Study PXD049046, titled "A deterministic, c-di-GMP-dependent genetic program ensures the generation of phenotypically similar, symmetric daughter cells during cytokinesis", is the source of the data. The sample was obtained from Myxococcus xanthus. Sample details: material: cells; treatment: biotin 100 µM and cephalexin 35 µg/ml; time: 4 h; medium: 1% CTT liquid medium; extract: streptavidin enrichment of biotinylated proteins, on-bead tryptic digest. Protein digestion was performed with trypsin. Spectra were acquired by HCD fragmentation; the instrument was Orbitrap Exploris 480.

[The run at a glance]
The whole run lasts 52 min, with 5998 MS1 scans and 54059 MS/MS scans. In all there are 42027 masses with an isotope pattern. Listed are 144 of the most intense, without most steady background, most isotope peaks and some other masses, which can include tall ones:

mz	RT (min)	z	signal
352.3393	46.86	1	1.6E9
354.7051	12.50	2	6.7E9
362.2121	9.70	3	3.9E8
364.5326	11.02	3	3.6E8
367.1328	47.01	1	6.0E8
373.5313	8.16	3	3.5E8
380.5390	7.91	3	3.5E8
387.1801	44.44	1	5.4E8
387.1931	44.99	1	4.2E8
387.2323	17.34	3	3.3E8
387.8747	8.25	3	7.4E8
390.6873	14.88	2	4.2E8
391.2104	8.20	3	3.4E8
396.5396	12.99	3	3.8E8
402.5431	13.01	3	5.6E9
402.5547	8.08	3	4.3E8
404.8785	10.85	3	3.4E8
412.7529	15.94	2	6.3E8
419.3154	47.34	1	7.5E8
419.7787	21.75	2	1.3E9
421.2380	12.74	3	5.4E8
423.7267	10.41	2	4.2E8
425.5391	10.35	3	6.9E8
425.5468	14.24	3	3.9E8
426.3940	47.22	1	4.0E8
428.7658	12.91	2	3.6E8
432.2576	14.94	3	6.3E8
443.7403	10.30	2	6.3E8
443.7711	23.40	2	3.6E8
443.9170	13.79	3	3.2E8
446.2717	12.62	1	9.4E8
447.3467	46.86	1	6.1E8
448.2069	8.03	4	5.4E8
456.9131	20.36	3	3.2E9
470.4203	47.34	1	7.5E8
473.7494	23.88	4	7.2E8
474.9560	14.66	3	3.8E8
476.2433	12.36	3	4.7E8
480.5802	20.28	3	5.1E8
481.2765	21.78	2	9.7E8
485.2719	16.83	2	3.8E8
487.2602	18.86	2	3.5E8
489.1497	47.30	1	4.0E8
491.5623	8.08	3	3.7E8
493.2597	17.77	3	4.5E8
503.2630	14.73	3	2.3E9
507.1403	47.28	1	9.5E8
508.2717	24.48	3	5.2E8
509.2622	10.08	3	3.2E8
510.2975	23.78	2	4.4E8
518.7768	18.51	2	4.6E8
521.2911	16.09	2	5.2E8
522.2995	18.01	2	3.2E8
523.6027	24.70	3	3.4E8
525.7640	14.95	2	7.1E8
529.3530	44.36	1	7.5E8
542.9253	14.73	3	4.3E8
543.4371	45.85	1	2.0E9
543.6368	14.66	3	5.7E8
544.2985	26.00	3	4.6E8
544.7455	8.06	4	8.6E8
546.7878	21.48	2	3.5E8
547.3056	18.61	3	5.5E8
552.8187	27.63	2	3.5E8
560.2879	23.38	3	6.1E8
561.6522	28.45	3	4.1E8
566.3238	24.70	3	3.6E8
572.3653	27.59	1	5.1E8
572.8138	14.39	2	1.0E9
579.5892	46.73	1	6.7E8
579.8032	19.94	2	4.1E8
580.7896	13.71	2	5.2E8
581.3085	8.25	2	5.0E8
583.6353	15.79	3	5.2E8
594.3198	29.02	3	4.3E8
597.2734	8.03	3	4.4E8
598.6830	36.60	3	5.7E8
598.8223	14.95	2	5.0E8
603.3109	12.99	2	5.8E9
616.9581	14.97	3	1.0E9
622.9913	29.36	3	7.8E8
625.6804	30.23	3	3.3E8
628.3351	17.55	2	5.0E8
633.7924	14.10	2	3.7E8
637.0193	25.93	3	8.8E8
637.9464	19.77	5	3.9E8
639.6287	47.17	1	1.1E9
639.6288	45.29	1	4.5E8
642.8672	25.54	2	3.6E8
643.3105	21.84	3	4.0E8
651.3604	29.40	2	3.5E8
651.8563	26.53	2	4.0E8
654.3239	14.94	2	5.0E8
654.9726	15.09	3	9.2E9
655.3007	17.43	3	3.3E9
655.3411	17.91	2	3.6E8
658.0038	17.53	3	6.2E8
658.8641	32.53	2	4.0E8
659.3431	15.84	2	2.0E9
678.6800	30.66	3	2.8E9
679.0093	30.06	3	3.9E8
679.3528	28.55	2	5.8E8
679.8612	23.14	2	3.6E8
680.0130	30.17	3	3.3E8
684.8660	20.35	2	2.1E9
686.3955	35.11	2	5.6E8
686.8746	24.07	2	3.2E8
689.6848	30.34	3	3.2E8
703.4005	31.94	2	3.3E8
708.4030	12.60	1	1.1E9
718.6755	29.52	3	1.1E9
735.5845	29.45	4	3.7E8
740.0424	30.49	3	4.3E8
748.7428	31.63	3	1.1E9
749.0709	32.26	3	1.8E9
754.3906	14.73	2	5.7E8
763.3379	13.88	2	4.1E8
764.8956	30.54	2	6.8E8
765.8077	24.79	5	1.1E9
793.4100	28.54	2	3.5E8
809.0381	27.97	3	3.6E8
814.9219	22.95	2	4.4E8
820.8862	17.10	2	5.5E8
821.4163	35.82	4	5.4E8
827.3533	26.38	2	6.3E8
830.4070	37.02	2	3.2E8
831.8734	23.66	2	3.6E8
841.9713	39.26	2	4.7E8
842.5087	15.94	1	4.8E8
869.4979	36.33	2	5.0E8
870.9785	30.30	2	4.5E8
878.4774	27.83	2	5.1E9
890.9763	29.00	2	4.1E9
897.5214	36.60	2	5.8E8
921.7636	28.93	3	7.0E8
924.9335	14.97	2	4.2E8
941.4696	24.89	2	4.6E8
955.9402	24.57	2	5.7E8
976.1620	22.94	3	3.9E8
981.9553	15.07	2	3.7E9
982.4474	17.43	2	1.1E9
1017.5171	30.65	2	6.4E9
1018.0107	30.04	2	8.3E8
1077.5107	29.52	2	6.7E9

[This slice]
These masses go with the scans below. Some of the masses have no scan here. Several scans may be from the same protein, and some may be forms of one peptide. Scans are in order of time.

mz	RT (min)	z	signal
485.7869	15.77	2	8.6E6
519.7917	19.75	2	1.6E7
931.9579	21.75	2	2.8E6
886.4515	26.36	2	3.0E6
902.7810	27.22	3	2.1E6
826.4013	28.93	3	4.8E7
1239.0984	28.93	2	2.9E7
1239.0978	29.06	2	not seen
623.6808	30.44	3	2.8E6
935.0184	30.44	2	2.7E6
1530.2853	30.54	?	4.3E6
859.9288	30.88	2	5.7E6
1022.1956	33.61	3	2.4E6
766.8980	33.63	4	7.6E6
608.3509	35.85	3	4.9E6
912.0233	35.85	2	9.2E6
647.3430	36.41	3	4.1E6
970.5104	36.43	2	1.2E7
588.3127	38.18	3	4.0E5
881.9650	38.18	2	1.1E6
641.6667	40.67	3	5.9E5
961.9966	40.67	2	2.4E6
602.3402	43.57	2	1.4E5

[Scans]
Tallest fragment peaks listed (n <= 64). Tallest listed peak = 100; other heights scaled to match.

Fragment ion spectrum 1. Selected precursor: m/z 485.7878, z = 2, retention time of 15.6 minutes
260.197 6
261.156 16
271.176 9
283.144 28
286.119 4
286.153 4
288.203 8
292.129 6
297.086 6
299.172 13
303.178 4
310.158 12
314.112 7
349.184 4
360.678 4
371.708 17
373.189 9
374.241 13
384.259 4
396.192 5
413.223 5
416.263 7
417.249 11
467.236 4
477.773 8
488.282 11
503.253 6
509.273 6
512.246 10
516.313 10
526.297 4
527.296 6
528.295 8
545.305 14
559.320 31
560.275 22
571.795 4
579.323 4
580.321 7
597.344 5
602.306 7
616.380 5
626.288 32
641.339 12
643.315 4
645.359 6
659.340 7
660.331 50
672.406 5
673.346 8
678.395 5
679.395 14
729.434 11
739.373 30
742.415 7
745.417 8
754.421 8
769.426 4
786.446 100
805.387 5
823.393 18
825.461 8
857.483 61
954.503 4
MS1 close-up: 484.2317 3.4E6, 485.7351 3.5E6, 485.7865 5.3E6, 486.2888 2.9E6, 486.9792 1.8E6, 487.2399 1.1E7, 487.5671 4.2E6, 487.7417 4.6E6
Annotated peaks: 261.16 (y3), 271.18 (a4), 299.17 (b4), 374.24 (y4), 488.28 (y5), 559.32 (y6), 579.32 (b7-H2O), 597.34 (b7), 672.41 (y7), 729.43 (y8), 769.43 (y9-NH3), 786.45 (y9), 857.48 (y10)
Leading candidate: IAGGIANIGGK (99%)
From: Uncharacterized protein (BHS09_37015, A0AAE6KWK9)
Further peaks fit a co-eluting peptide: FYDELQR (2+, m/z 485.73): 303.18 (y2), 416.26 (y3), 545.31 (y4), 660.33 (y5), 823.39 (y6)

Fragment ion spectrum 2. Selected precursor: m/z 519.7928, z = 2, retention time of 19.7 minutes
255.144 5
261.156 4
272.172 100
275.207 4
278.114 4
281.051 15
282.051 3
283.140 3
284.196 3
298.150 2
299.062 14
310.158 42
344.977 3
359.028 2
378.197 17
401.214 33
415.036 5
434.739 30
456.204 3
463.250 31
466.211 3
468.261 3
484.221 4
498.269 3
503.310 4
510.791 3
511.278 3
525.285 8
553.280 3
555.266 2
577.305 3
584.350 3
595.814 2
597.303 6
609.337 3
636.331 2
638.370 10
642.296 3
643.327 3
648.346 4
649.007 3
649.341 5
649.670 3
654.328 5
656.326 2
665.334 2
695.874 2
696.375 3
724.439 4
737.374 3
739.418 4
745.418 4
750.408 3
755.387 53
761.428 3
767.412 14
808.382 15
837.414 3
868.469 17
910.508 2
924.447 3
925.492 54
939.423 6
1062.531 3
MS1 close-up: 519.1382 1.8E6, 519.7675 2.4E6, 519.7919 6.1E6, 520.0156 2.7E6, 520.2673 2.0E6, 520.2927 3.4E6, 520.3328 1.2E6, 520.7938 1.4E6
Annotated peaks: 255.14 (y2-NH3), 272.17 (y2), 284.20 (b3), 378.20 (y4^2), 401.21 (y3), 434.74 (y5^2), 463.25 (y6^2), 466.21 (int K(+226.08)E-H2O), 468.26 (int LK(+226.08)), 484.22 (int K(+226.08)E), 510.79 (prec-H2O^2), 511.28 (prec-NH3^2), 525.29 (int GLK(+226.08)), 597.30 (int LK(+226.08)E), 638.37 (b4), 654.33 (int GLK(+226.08)E), 737.37 (y4-H2O), 739.42 (a5), 755.39 (y4), 767.41 (b5), 868.47 (y5), 925.49 (y6)
Leading candidate: LGLK(+226.08)EPR (90%)
From: Uncharacterized protein (BHS09_29010, A0AAE6KUY6)

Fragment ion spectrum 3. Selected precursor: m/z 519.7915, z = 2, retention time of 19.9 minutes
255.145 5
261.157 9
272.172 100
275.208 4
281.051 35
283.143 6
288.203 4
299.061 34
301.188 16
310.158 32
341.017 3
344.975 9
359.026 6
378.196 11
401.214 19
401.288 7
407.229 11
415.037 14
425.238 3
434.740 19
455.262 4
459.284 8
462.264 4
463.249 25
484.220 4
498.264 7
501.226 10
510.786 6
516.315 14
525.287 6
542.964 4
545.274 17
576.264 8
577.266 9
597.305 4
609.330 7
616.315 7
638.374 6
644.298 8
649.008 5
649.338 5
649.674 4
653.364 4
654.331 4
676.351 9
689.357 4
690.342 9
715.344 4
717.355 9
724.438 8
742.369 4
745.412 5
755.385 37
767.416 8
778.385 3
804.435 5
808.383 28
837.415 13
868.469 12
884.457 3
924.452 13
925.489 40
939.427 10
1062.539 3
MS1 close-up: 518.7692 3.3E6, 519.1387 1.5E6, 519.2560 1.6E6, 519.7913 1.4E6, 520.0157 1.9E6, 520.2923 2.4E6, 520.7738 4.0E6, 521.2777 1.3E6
Same precursor as scan 2 and at about the same time. Shared peaks include that scan's y2, y3, y4, y4^2, y5, y5^2, y6 and y6^2.
Annotated peaks: 255.15 (y2-NH3), 272.17 (y2), 378.20 (y4^2), 401.21 (y3), 434.74 (y5^2), 463.25 (y6^2), 510.79 (prec-H2O^2), 525.29 (int GLK(+226.08)), 597.31 (int LK(+226.08)E), 638.37 (b4), 654.33 (int GLK(+226.08)E), 755.39 (y4), 767.42 (b5), 868.47 (y5), 925.49 (y6)
Leading candidate: LGLK(+226.08)EPR (90%)
From: Uncharacterized protein (BHS09_29010, A0AAE6KUY6)

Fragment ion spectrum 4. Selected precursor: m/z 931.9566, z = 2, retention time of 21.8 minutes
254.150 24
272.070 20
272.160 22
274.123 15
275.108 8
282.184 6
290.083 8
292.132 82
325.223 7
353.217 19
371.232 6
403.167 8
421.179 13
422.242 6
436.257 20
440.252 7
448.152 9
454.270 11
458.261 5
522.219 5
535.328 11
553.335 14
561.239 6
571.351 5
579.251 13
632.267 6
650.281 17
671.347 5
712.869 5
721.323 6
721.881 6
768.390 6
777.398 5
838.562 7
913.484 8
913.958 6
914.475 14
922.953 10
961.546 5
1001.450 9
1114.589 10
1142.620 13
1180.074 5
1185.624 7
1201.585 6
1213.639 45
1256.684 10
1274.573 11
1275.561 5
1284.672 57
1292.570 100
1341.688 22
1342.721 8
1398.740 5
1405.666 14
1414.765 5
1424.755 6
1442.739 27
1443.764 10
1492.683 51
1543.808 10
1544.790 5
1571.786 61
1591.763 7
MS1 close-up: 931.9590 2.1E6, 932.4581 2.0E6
Annotated peaks: 254.15 (b3-H2O), 272.07 (int EC(+57.02)-H2O), 272.16 (b3), 274.12 (y2-H2O), 290.08 (int EC(+57.02)), 292.13 (y2), 353.22 (b4-H2O), 371.23 (b4), 403.17 (y3-H2O), 421.18 (y3), 440.25 (b5-H2O), 448.15 (int GTEC(+57.02)), 458.26 (b5), 522.22 (y4), 553.34 (b6-H2O), 561.24 (y5-H2O), 571.35 (b6), 579.25 (y5), 632.27 (y6-H2O), 650.28 (y6), 671.35 (b14^2), 712.87 (b15-H2O^2), 721.32 (y7), 721.88 (b15^2), 777.40 (b16-H2O^2), 922.95 (prec-H2O^2), 1142.62 (b11), 1213.64 (b12), 1256.68 (a13), 1274.57 (y12-H2O), 1275.56 (y12-NH3), 1284.67 (b13), 1292.57 (y12), 1341.69 (b14), 1405.67 (y13), 1424.76 (b15-H2O), 1442.74 (b15), 1492.68 (y14), 1571.79 (b16), 1591.76 (y15)
Leading candidate: VATVSLPRSC(+57.02)AAAGTEC(+57.02)L (99%)
From: Trypsin (P00761, Sus scrofa), a common contaminant

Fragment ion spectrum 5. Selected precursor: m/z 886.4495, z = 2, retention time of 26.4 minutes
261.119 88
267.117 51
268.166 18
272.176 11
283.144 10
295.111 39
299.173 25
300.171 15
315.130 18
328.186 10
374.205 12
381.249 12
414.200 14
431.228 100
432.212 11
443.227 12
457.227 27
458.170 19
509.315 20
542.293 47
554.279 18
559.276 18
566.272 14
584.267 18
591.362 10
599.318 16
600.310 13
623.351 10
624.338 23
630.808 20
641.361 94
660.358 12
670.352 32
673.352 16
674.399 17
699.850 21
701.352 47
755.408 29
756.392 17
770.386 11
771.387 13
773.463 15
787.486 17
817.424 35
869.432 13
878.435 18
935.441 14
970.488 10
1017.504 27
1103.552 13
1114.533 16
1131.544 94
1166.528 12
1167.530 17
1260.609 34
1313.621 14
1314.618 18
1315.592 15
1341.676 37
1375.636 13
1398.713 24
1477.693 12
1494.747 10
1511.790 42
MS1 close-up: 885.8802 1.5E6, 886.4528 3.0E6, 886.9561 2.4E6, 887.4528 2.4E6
Annotated peaks: 261.12 (y2), 268.17 (int PLG), 299.17 (int GLQ), 315.13 (b4), 374.21 (y3), 381.25 (int PLGL), 414.20 (y4-NH3), 431.23 (y4), 443.23 (b5), 542.29 (b6), 566.27 (b12^2), 599.32 (b7), 624.34 (y6-NH3), 641.36 (y6), 670.35 (b8), 699.85 (b15^2), 755.41 (y7), 756.39 (b16^2), 817.42 (b9), 1017.50 (b11), 1103.55 (a12), 1114.53 (b12-NH3), 1131.54 (b12), 1341.68 (b14), 1398.71 (b15), 1494.75 (b16-NH3), 1511.79 (b16)
Leading candidate: GAADKVGAFAENPLGLQN (99%)
From: Uncharacterized protein (BHS09_37015, A0AAE6KWK9)

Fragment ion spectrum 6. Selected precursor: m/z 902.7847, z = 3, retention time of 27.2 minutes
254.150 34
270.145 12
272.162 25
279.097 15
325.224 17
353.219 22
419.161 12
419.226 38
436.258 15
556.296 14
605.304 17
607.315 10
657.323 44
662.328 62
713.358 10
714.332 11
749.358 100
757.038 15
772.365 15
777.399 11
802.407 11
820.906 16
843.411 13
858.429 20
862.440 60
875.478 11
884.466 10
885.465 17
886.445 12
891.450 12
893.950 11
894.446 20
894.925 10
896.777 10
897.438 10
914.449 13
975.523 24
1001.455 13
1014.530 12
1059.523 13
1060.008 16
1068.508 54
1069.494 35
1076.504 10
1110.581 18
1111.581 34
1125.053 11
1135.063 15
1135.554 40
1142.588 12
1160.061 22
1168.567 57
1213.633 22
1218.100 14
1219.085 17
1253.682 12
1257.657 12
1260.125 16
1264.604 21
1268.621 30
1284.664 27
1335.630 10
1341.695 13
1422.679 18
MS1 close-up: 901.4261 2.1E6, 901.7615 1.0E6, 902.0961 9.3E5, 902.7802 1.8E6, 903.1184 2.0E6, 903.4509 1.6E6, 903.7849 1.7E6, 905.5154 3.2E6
Relative to scan 4, the neutral mass is about 843.43 Da heavier. Recurring here: scan 4's b3, b12, b13 and b14. Moved by the same mass: that scan's y2 to 1135.55 (y10 here), y3 to 1264.60 (y11 here), y5 to 1422.68 (y13 here).
Annotated peaks: 254.15 (b3-H2O), 272.16 (b3), 353.22 (b4-H2O), 419.23 (y4), 605.30 (y5), 607.32 (b12^2), 662.33 (y6), 713.36 (b15-NH3^2), 749.36 (y7), 777.40 (b16-H2O^2), 862.44 (y8), 896.78 (prec-H2O^3), 914.45 (b18-NH3^2), 975.52 (y9), 1060.01 (y20-NH3^2), 1068.51 (y20^2), 1125.05 (y21^2), 1135.55 (y10), 1142.59 (b11), 1160.06 (y22-NH3^2), 1168.57 (y22^2), 1213.63 (b12), 1218.10 (y23^2), 1260.13 (y24-NH3^2), 1264.60 (y11), 1268.62 (y24^2), 1284.66 (b13), 1341.70 (b14), 1422.68 (y13)
Leading candidate: VATVSLPRSC(+57.02)AAAGTEC(+57.02)LISGWGNTK (99%)
From: Trypsin (P00761, Sus scrofa), a common contaminant

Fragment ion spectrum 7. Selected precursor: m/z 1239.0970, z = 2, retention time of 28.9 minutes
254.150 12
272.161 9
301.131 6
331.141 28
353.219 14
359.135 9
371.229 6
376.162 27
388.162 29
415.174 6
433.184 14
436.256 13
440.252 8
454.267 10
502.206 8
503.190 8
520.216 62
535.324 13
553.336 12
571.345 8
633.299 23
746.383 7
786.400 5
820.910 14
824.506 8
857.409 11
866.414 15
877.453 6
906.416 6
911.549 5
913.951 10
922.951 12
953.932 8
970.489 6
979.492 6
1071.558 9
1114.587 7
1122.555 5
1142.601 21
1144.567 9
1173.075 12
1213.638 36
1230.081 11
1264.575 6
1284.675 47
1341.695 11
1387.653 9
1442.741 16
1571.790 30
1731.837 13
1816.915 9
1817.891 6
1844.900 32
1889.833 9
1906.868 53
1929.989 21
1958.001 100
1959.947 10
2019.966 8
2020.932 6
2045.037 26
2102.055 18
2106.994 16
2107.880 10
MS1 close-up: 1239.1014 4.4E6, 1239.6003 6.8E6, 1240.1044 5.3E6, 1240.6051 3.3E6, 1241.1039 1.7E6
Against scan 6, this peptide measures about 229.15 Da lighter. Recurring here: scan 6's b3, b11, b12, b13 and b14. Moved by the same mass: scan 6's y6 to 433.18 (y4 here), y7 to 520.22 (y5 here), y8 to 633.30 (y6 here), y9 to 746.38 (y7 here), y10 to 906.42 (y8 here).
Annotated peaks: 254.15 (b3-H2O), 272.16 (b3), 301.13 (int GWG), 331.14 (int SGW), 353.22 (b4-H2O), 359.14 (y3-NH3), 371.23 (b4), 376.16 (y3), 388.16 (int SGWG), 415.17 (y4-H2O), 433.18 (y4), 440.25 (b5-H2O), 502.21 (y5-H2O), 503.19 (y5-NH3), 520.22 (y5), 553.34 (b6-H2O), 571.35 (b6), 633.30 (y6), 746.38 (y7), 786.40 (b16^2), 824.51 (b8), 857.41 (b17-H2O^2), 866.41 (b17^2), 906.42 (y8), 913.95 (b18-H2O^2), 922.95 (b18^2), 953.93 (y18^2), 970.49 (b19-H2O^2), 979.49 (b19^2), 1071.56 (b10), 1142.60 (b11), 1144.57 (b22^2), 1173.08 (b23^2), 1213.64 (b12), 1264.58 (y12), 1284.68 (b13), 1341.70 (b14), 1442.74 (b15), 1571.79 (b16), 1731.84 (b17), 1816.92 (a18), 1844.90 (b18), 1889.83 (y18-NH3), 1906.87 (y18), 1929.99 (a19), 1958.00 (b19), 2045.04 (b20), 2102.06 (b21), 2106.99 (y20)
Leading candidate: VATVSLPRSC(+57.02)AAAGTEC(+57.02)LISGWGN (99%)
From: Trypsin (P00761, Sus scrofa), a common contaminant

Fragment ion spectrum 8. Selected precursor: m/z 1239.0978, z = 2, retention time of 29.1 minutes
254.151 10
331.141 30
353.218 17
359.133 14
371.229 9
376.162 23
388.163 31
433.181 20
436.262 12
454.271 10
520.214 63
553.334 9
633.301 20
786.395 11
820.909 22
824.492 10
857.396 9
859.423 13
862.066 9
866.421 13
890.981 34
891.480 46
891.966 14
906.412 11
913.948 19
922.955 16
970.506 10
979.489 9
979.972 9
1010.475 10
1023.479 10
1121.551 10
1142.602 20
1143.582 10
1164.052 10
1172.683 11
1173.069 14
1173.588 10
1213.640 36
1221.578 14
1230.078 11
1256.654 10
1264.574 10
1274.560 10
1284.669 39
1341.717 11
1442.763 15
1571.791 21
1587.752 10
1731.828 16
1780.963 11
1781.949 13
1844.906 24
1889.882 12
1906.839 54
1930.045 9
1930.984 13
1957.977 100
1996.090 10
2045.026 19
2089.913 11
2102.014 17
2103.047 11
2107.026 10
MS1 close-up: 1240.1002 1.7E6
The same precursor as scan 7 and at about the same time. The peaks in common include that scan's b23^2, y3, y4, y5, y6, y8, y12 and y18.
Annotated peaks: 254.15 (b3-H2O), 331.14 (int SGW), 353.22 (b4-H2O), 359.13 (y3-NH3), 371.23 (b4), 376.16 (y3), 388.16 (int SGWG), 433.18 (y4), 520.21 (y5), 553.33 (b6-H2O), 633.30 (y6), 786.40 (b16^2), 824.49 (b8), 857.40 (b17-H2O^2), 866.42 (b17^2), 906.41 (y8), 913.95 (b18-H2O^2), 922.96 (b18^2), 970.51 (b19-H2O^2), 979.49 (b19^2), 1010.48 (y19^2), 1142.60 (b11), 1164.05 (b23-H2O^2), 1173.07 (b23^2), 1213.64 (b12), 1230.08 (prec-H2O^2), 1264.57 (y12), 1284.67 (b13), 1341.72 (b14), 1442.76 (b15), 1571.79 (b16), 1731.83 (b17), 1844.91 (b18), 1906.84 (y18), 1957.98 (b19), 2045.03 (b20), 2089.91 (y20-NH3), 2102.01 (b21)
Leading candidate: VATVSLPRSC(+57.02)AAAGTEC(+57.02)LISGWGN (99%)
From: Trypsin (P00761, Sus scrofa), a common contaminant

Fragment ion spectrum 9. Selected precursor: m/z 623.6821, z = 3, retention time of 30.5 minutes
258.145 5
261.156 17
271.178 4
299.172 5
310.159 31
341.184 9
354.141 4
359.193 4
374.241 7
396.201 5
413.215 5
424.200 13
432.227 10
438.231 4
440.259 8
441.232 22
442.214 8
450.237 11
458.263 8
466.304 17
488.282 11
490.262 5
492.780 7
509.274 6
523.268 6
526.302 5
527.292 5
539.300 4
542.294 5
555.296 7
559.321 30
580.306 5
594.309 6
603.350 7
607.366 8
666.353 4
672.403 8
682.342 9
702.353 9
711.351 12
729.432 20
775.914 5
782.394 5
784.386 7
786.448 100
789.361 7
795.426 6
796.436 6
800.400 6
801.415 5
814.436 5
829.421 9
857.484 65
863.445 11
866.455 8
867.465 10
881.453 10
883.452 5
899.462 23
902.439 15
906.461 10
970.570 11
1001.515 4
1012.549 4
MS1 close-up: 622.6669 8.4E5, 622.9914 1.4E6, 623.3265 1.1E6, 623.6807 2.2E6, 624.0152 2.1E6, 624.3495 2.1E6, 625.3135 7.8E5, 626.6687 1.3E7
Compared with scan 1, this peptide measures about 898.46 Da heavier. The peaks in common include scan 1's y3, y4, y5, y6, y7, y8, y9 and y10.
Annotated peaks: 258.15 (b3), 261.16 (y3), 299.17 (int IAN), 341.18 (b4-H2O), 359.19 (b4), 374.24 (y4), 424.20 (int SK(+226.08)-H2O), 441.23 (b7-H2O^2), 442.21 (int SK(+226.08)), 450.24 (b7^2), 458.26 (b5), 488.28 (y5), 539.30 (int K(+226.08)IA), 542.29 (b9^2), 555.30 (int SK(+226.08)I), 559.32 (y6), 672.40 (y7), 729.43 (y8), 786.45 (y9), 796.44 (b15-NH3^2), 857.48 (y10), 881.45 (b7-H2O), 899.46 (b7), 970.57 (y11), 1012.55 (b8)
Leading candidate: VASTVSK(+226.08)IAGGIANIGGK (90%)
From: Uncharacterized protein (BHS09_37015, A0AAE6KWK9)

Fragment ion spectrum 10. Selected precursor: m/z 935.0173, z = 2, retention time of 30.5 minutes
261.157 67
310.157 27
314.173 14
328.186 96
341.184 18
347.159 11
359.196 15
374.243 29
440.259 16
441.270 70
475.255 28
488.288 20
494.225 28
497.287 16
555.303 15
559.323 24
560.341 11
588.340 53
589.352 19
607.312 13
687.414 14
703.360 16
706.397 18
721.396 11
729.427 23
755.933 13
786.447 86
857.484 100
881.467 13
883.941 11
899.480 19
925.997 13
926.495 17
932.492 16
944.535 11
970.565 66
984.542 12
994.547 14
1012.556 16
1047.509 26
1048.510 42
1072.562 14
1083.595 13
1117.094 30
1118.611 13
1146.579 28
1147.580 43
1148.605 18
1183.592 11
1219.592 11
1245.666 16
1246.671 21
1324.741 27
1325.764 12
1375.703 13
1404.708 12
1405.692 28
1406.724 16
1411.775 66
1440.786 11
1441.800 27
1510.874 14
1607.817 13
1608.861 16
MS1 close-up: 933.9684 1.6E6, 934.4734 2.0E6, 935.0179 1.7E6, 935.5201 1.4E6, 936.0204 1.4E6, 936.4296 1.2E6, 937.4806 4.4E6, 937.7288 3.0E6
Same neutral mass as scan 9, at another charge and at about the same time. Recurring here: scan 9's y3, y4, y5, y6, y8, y9, y10 and y11.
Annotated peaks: 261.16 (y3), 341.18 (b4-H2O), 359.20 (b4), 374.24 (y4), 440.26 (b5-H2O), 488.29 (y5), 555.30 (int SK(+226.08)I), 559.32 (y6), 706.40 (y13^2), 729.43 (y8), 755.93 (y14^2), 786.45 (y9), 857.48 (y10), 881.47 (b7-H2O), 899.48 (b7), 926.00 (prec-H2O^2), 926.50 (prec-NH3^2), 970.57 (y11), 994.55 (b8-H2O), 1012.56 (b8), 1083.60 (b9), 1324.74 (y12), 1411.78 (y13), 1510.87 (y14), 1608.86 (b15)
Leading candidate: VASTVSK(+226.08)IAGGIANIGGK (90%)
From: Uncharacterized protein (BHS09_37015, A0AAE6KWK9)

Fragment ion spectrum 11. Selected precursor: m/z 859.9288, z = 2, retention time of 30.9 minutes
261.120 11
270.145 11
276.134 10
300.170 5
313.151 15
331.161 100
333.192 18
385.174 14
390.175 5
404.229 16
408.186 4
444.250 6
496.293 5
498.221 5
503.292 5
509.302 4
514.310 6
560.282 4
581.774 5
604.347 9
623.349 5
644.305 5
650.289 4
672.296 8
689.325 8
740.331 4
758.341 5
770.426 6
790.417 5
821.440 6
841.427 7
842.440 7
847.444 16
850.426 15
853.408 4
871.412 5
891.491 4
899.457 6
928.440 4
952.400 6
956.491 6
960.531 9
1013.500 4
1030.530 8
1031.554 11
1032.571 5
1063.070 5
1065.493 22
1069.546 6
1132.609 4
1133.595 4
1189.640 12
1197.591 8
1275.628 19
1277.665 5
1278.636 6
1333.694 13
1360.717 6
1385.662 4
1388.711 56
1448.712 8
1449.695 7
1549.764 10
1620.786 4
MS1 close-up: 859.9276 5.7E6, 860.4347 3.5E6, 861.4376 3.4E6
Annotated peaks: 261.12 (y2), 390.18 (y3-H2O), 408.19 (y3), 650.29 (y5), 672.30 (b7-NH3), 689.33 (b7), 899.46 (b9), 956.49 (b10), 1013.50 (y9-NH3), 1030.53 (y9)
Leading candidate: VGAFAENPLGLQNFQN (90%)
From: Uncharacterized protein (BHS09_37015, A0AAE6KWK9)

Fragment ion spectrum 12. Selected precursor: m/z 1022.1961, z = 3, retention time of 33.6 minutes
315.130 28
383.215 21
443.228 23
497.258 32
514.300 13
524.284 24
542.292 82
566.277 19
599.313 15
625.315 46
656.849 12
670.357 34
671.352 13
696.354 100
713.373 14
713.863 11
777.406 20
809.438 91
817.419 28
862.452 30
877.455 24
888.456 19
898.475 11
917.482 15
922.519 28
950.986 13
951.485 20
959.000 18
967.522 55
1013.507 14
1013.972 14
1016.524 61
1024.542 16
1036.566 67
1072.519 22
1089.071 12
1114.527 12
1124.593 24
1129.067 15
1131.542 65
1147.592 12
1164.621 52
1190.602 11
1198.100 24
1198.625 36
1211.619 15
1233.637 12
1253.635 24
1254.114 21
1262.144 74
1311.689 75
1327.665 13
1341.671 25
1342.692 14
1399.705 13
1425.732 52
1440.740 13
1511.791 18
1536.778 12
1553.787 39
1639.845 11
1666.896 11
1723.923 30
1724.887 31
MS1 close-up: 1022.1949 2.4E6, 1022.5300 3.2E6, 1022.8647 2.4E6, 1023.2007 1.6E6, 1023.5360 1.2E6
Relative to scan 5, this peptide measures about 1292.68 Da heavier. Recurring here: that scan's b6, b7, b8, b9, b12, b12^2, b14 and b16. Shifted by that mass: scan 5's y2 to 1553.79 (y13 here), y3 to 1666.90 (y14 here), y4 to 1723.92 (y15 here).
Annotated peaks: 315.13 (b4), 383.22 (y3), 443.23 (b5), 497.26 (y4), 514.30 (a6), 524.28 (b6-H2O), 542.29 (b6), 566.28 (b12^2), 599.31 (b7), 625.32 (y5), 670.36 (b8), 671.35 (b14^2), 696.35 (y6), 713.37 (y12^2), 777.41 (y13^2), 809.44 (y7), 817.42 (b9), 862.45 (y15^2), 877.46 (b18^2), 888.46 (b10), 922.52 (y8), 950.99 (b19^2), 951.49 (b19^2 M+1), 959.00 (y17-NH3^2), 967.52 (y17^2), 1016.52 (prec-NH3^3), 1024.54 (y18^2), 1036.57 (y9), 1089.07 (y19^2), 1114.53 (b12-NH3), 1124.59 (y20^2), 1131.54 (b12), 1147.59 (y10-NH3), 1164.62 (y10), 1198.10 (y21^2), 1211.62 (b24-H2O^2), 1233.64 (y22^2), 1253.64 (y23-NH3^2), 1262.14 (y23^2), 1311.69 (y11), 1341.67 (b14), 1425.73 (y12), 1511.79 (b16), 1536.78 (y13-NH3), 1553.79 (y13), 1639.85 (b17), 1666.90 (y14), 1723.92 (y15)
Leading candidate: GAADKVGAFAENPLGLQNFQNIIAQNHAR (99%)
From: Uncharacterized protein (BHS09_37015, A0AAE6KWK9)

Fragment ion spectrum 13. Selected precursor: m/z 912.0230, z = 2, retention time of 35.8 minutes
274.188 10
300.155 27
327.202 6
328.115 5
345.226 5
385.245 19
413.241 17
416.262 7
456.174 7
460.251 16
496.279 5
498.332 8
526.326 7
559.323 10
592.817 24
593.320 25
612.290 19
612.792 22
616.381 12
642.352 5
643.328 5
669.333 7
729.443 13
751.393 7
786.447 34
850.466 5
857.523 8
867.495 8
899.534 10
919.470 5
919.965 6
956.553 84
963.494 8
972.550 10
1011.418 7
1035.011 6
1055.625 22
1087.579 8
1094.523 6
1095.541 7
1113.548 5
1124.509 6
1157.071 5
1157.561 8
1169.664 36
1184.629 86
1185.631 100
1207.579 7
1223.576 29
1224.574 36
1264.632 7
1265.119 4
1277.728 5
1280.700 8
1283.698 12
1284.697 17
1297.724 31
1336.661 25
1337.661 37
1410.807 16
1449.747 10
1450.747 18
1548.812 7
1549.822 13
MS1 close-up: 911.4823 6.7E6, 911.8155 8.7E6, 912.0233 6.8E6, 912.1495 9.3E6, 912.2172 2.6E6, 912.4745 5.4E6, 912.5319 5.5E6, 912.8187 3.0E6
Annotated peaks: 274.19 (y2), 300.16 (b3), 327.20 (int VGLG), 385.25 (a4), 413.24 (b4), 460.25 (y4), 498.33 (a5), 526.33 (b5), 559.32 (y5), 751.39 (b7-NH3), 786.45 (y8), 850.47 (b8-NH3), 867.50 (b8), 899.53 (y9), 956.55 (y10), 1055.63 (y11), 1169.66 (y12), 1280.70 (y13-NH3), 1297.72 (y13), 1410.81 (y14)
Leading candidate: LEGLLQNVGLGGIVGEVR (99%)
From: Uncharacterized protein (BHS09_29010, A0AAE6KUY6)
Further peaks fit a co-eluting peptide: VIIDEANHAMELIVPDDQLSLAIGR (3+, m/z 911.48): 345.23 (y3), 416.26 (y4), 616.38 (y6), 857.52 (y8), 963.49 (b9), 972.55 (y9), 1087.58 (y10), 1184.63 (y11), 1223.58 (b11), 1283.70 (y12), 1336.66 (b12), 1449.75 (b13), 1548.81 (b14)

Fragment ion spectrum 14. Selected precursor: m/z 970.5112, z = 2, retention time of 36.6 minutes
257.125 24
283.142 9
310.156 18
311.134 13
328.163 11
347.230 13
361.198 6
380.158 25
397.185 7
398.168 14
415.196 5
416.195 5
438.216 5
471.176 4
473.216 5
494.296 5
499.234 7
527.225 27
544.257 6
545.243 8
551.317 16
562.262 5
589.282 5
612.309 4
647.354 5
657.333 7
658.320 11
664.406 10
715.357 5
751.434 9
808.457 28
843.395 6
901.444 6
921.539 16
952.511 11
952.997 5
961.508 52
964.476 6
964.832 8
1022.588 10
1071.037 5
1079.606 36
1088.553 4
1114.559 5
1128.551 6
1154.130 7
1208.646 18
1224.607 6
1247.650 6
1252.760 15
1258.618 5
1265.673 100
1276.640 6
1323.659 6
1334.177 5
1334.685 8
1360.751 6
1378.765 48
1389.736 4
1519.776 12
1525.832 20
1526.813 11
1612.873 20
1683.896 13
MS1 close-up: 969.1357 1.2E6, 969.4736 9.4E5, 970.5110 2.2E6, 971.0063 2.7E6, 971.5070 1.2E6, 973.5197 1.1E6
Annotated peaks: 257.13 (b3), 310.16 (b4-H2O), 311.13 (b4-NH3), 328.16 (b4), 347.23 (y3), 397.19 (b5-H2O), 398.17 (b5-NH3), 415.20 (b5), 494.30 (y4), 544.26 (b6-H2O), 545.24 (b6-NH3), 551.32 (y5), 562.26 (b6), 657.33 (b7-H2O), 658.32 (b7-NH3), 664.41 (y6), 751.43 (y7), 808.46 (y8), 843.40 (b9-H2O), 921.54 (y9), 961.51 (prec-H2O^2), 1022.59 (y10), 1079.61 (y11), 1114.56 (b12-H2O), 1208.65 (y12), 1247.65 (y13-H2O), 1258.62 (b14-H2O), 1265.67 (y13), 1276.64 (b14), 1360.75 (y14-H2O), 1378.77 (y14), 1525.83 (y15), 1612.87 (y16), 1683.90 (y17)
Leading candidate: QGAASFLGEGTLGSLGFLSK (99%)
From: Uncharacterized protein (BHS09_37015, A0AAE6KWK9)

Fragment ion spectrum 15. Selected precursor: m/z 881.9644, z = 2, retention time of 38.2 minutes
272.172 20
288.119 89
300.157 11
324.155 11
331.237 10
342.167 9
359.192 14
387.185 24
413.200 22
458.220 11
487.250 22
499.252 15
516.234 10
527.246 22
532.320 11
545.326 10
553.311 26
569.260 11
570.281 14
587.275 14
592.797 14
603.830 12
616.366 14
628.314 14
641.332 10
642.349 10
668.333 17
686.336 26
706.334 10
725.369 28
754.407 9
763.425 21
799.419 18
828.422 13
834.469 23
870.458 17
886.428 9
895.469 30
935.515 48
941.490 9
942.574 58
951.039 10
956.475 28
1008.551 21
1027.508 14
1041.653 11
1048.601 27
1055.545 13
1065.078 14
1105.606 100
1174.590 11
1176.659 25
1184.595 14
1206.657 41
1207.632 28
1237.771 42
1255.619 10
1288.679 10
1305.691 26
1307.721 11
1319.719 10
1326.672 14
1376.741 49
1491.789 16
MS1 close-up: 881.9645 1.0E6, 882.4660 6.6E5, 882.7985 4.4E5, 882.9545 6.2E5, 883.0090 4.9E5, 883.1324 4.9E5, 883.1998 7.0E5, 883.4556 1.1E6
Annotated peaks: 288.12 (b3), 300.16 (int VAE), 331.24 (y3), 359.19 (a4), 387.19 (b4), 458.22 (b5), 545.33 (y5), 569.26 (b6-H2O), 587.28 (b6), 616.37 (y6), 763.43 (y7), 828.42 (b8), 834.47 (y8), 935.52 (y9), 1048.60 (y10), 1176.66 (y11), 1288.68 (y12-NH3), 1305.69 (y12), 1376.74 (y13)
Leading candidate: TDAVAEQLTAFADVIAK (99%)
From: ATP synthase subunit delta (atpH, Q1CWT4)

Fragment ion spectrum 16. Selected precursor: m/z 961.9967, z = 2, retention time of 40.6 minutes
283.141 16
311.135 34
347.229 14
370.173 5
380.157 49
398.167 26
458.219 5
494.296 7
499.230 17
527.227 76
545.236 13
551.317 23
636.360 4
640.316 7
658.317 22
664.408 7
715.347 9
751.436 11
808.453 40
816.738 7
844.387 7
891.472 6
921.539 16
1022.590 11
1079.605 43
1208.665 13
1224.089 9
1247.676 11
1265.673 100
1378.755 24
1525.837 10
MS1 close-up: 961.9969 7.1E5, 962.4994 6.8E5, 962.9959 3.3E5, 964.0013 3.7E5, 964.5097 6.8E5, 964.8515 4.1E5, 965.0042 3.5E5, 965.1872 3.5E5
Compared with scan 14, this peptide measures about 17.03 Da lighter. Shared peaks include that scan's y8, y9, y10, y11, y12, y13, y14 and y15. Shifted by that mass: scan 14's b4 to 311.14, b5 to 398.17, b6 to 545.24.
Annotated peaks: 283.14 (a4), 311.14 (b4), 347.23 (y3), 370.17 (a5), 380.16 (b5-H2O), 398.17 (b5), 494.30 (y4), 527.23 (b6-H2O), 545.24 (b6), 551.32 (y5), 640.32 (b7-H2O), 658.32 (b7), 664.41 (y6), 715.35 (b8), 751.44 (y7), 808.45 (y8), 844.39 (b9), 921.54 (y9), 1022.59 (y10), 1079.61 (y11), 1208.67 (y12), 1247.68 (y13-H2O), 1265.67 (y13), 1378.76 (y14), 1525.84 (y15)
Leading candidate: (-17.03)-QGAASFLGEGTLGSLGFLSK (99%)
From: Uncharacterized protein (BHS09_37015, A0AAE6KWK9)

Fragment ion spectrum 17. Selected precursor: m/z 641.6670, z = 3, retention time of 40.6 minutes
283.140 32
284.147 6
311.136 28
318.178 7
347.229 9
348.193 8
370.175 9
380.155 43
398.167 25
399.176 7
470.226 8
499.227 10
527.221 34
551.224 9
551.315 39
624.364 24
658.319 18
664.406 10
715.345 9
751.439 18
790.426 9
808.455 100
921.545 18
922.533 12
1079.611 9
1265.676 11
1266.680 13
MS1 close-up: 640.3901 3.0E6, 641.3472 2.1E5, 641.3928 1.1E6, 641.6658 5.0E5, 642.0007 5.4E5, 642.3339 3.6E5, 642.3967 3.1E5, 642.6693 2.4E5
Same neutral mass as scan 16, at another charge and at about the same time. Recurring here: that scan's y3, y5, y6, y7, y8, y9, y11 and y13.
Annotated peaks: 283.14 (a4), 311.14 (b4), 347.23 (y3), 348.19 (int SFL), 370.18 (a5), 380.16 (b5-H2O), 398.17 (b5), 527.22 (b6-H2O), 551.32 (y5), 658.32 (b7), 664.41 (y6), 715.35 (b8), 751.44 (y7), 808.46 (y8), 921.55 (y9), 1079.61 (y11), 1265.68 (y13), 1266.68 (y13 M+1)
Leading candidate: (-17.03)-QGAASFLGEGTLGSLGFLSK (99%)
From: Uncharacterized protein (BHS09_37015, A0AAE6KWK9)

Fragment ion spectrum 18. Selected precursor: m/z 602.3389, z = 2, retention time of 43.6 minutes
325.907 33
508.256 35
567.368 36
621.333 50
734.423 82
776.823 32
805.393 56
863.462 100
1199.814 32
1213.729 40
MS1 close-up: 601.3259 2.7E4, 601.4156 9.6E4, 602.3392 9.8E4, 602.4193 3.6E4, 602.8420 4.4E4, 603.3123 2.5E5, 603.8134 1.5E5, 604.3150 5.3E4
Annotated peaks: 508.26 (y4), 621.33 (y5), 734.42 (y6), 863.46 (y7)
Leading candidate: GGILELLDAFR (90%)
From: Outer membrane efflux protein (MXAN_7436, Q1CVN2)

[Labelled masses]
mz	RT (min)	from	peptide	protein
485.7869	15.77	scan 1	IAGGIANIGGK	Uncharacterized protein (A0AAE6KWK9)
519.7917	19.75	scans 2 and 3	LGLK(+226.08)EPR	Uncharacterized protein (A0AAE6KUY6)
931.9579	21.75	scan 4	VATVSLPRSC(+57.02)AAAGTEC(+57.02)L	Trypsin (P00761) of Sus scrofa, a contaminant
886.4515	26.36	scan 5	GAADKVGAFAENPLGLQN	Uncharacterized protein (A0AAE6KWK9)
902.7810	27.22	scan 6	VATVSLPRSC(+57.02)AAAGTEC(+57.02)LISGWGNTK	Trypsin (P00761) of Sus scrofa, a contaminant
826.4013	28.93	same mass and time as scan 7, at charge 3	VATVSLPRSC(+57.02)AAAGTEC(+57.02)LISGWGN	Trypsin (P00761) of Sus scrofa, a contaminant
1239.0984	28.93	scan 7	VATVSLPRSC(+57.02)AAAGTEC(+57.02)LISGWGN	Trypsin (P00761) of Sus scrofa, a contaminant
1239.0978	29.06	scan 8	VATVSLPRSC(+57.02)AAAGTEC(+57.02)LISGWGN	Trypsin (P00761) of Sus scrofa, a contaminant
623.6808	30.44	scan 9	VASTVSK(+226.08)IAGGIANIGGK	Uncharacterized protein (A0AAE6KWK9)
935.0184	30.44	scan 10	VASTVSK(+226.08)IAGGIANIGGK	Uncharacterized protein (A0AAE6KWK9)
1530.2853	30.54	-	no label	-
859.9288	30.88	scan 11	VGAFAENPLGLQNFQN	Uncharacterized protein (A0AAE6KWK9)
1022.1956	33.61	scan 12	GAADKVGAFAENPLGLQNFQNIIAQNHAR	Uncharacterized protein (A0AAE6KWK9)
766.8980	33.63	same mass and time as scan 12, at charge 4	GAADKVGAFAENPLGLQNFQNIIAQNHAR	Uncharacterized protein (A0AAE6KWK9)
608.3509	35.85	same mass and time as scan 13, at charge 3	LEGLLQNVGLGGIVGEVR	Uncharacterized protein (A0AAE6KUY6)
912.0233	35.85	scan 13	LEGLLQNVGLGGIVGEVR	Uncharacterized protein (A0AAE6KUY6)
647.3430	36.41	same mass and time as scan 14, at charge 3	QGAASFLGEGTLGSLGFLSK	Uncharacterized protein (A0AAE6KWK9)
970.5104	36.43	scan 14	QGAASFLGEGTLGSLGFLSK	Uncharacterized protein (A0AAE6KWK9)
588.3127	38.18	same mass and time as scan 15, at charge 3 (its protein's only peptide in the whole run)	TDAVAEQLTAFADVIAK	atpH (rests on one peptide)
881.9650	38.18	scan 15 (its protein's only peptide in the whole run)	TDAVAEQLTAFADVIAK	atpH (rests on one peptide)
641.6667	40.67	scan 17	(-17.03)-QGAASFLGEGTLGSLGFLSK	Uncharacterized protein (A0AAE6KWK9)
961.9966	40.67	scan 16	(-17.03)-QGAASFLGEGTLGSLGFLSK	Uncharacterized protein (A0AAE6KWK9)
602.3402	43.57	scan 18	GGILELLDAFR	Outer membrane efflux protein (Q1CVN2)

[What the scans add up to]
- Scans 1, 5, 9, 10, 11, 12, 14, 16 and 17: 6 peptides of Uncharacterized protein (BHS09_37015, A0AAE6KWK9). These scans cover residues 14-31, 75-94 and 111-139 of its 142 residues.
- Scans 2, 3 and 13: 2 peptides of Uncharacterized protein (BHS09_29010, A0AAE6KUY6). These scans cover residues 7-24 and 27-33 of its 279 residues.
- Scans 4, 6, 7 and 8: 3 peptides of Trypsin (P00761, Sus scrofa), a common contaminant. These scans cover residues 108-133 of its 231 residues.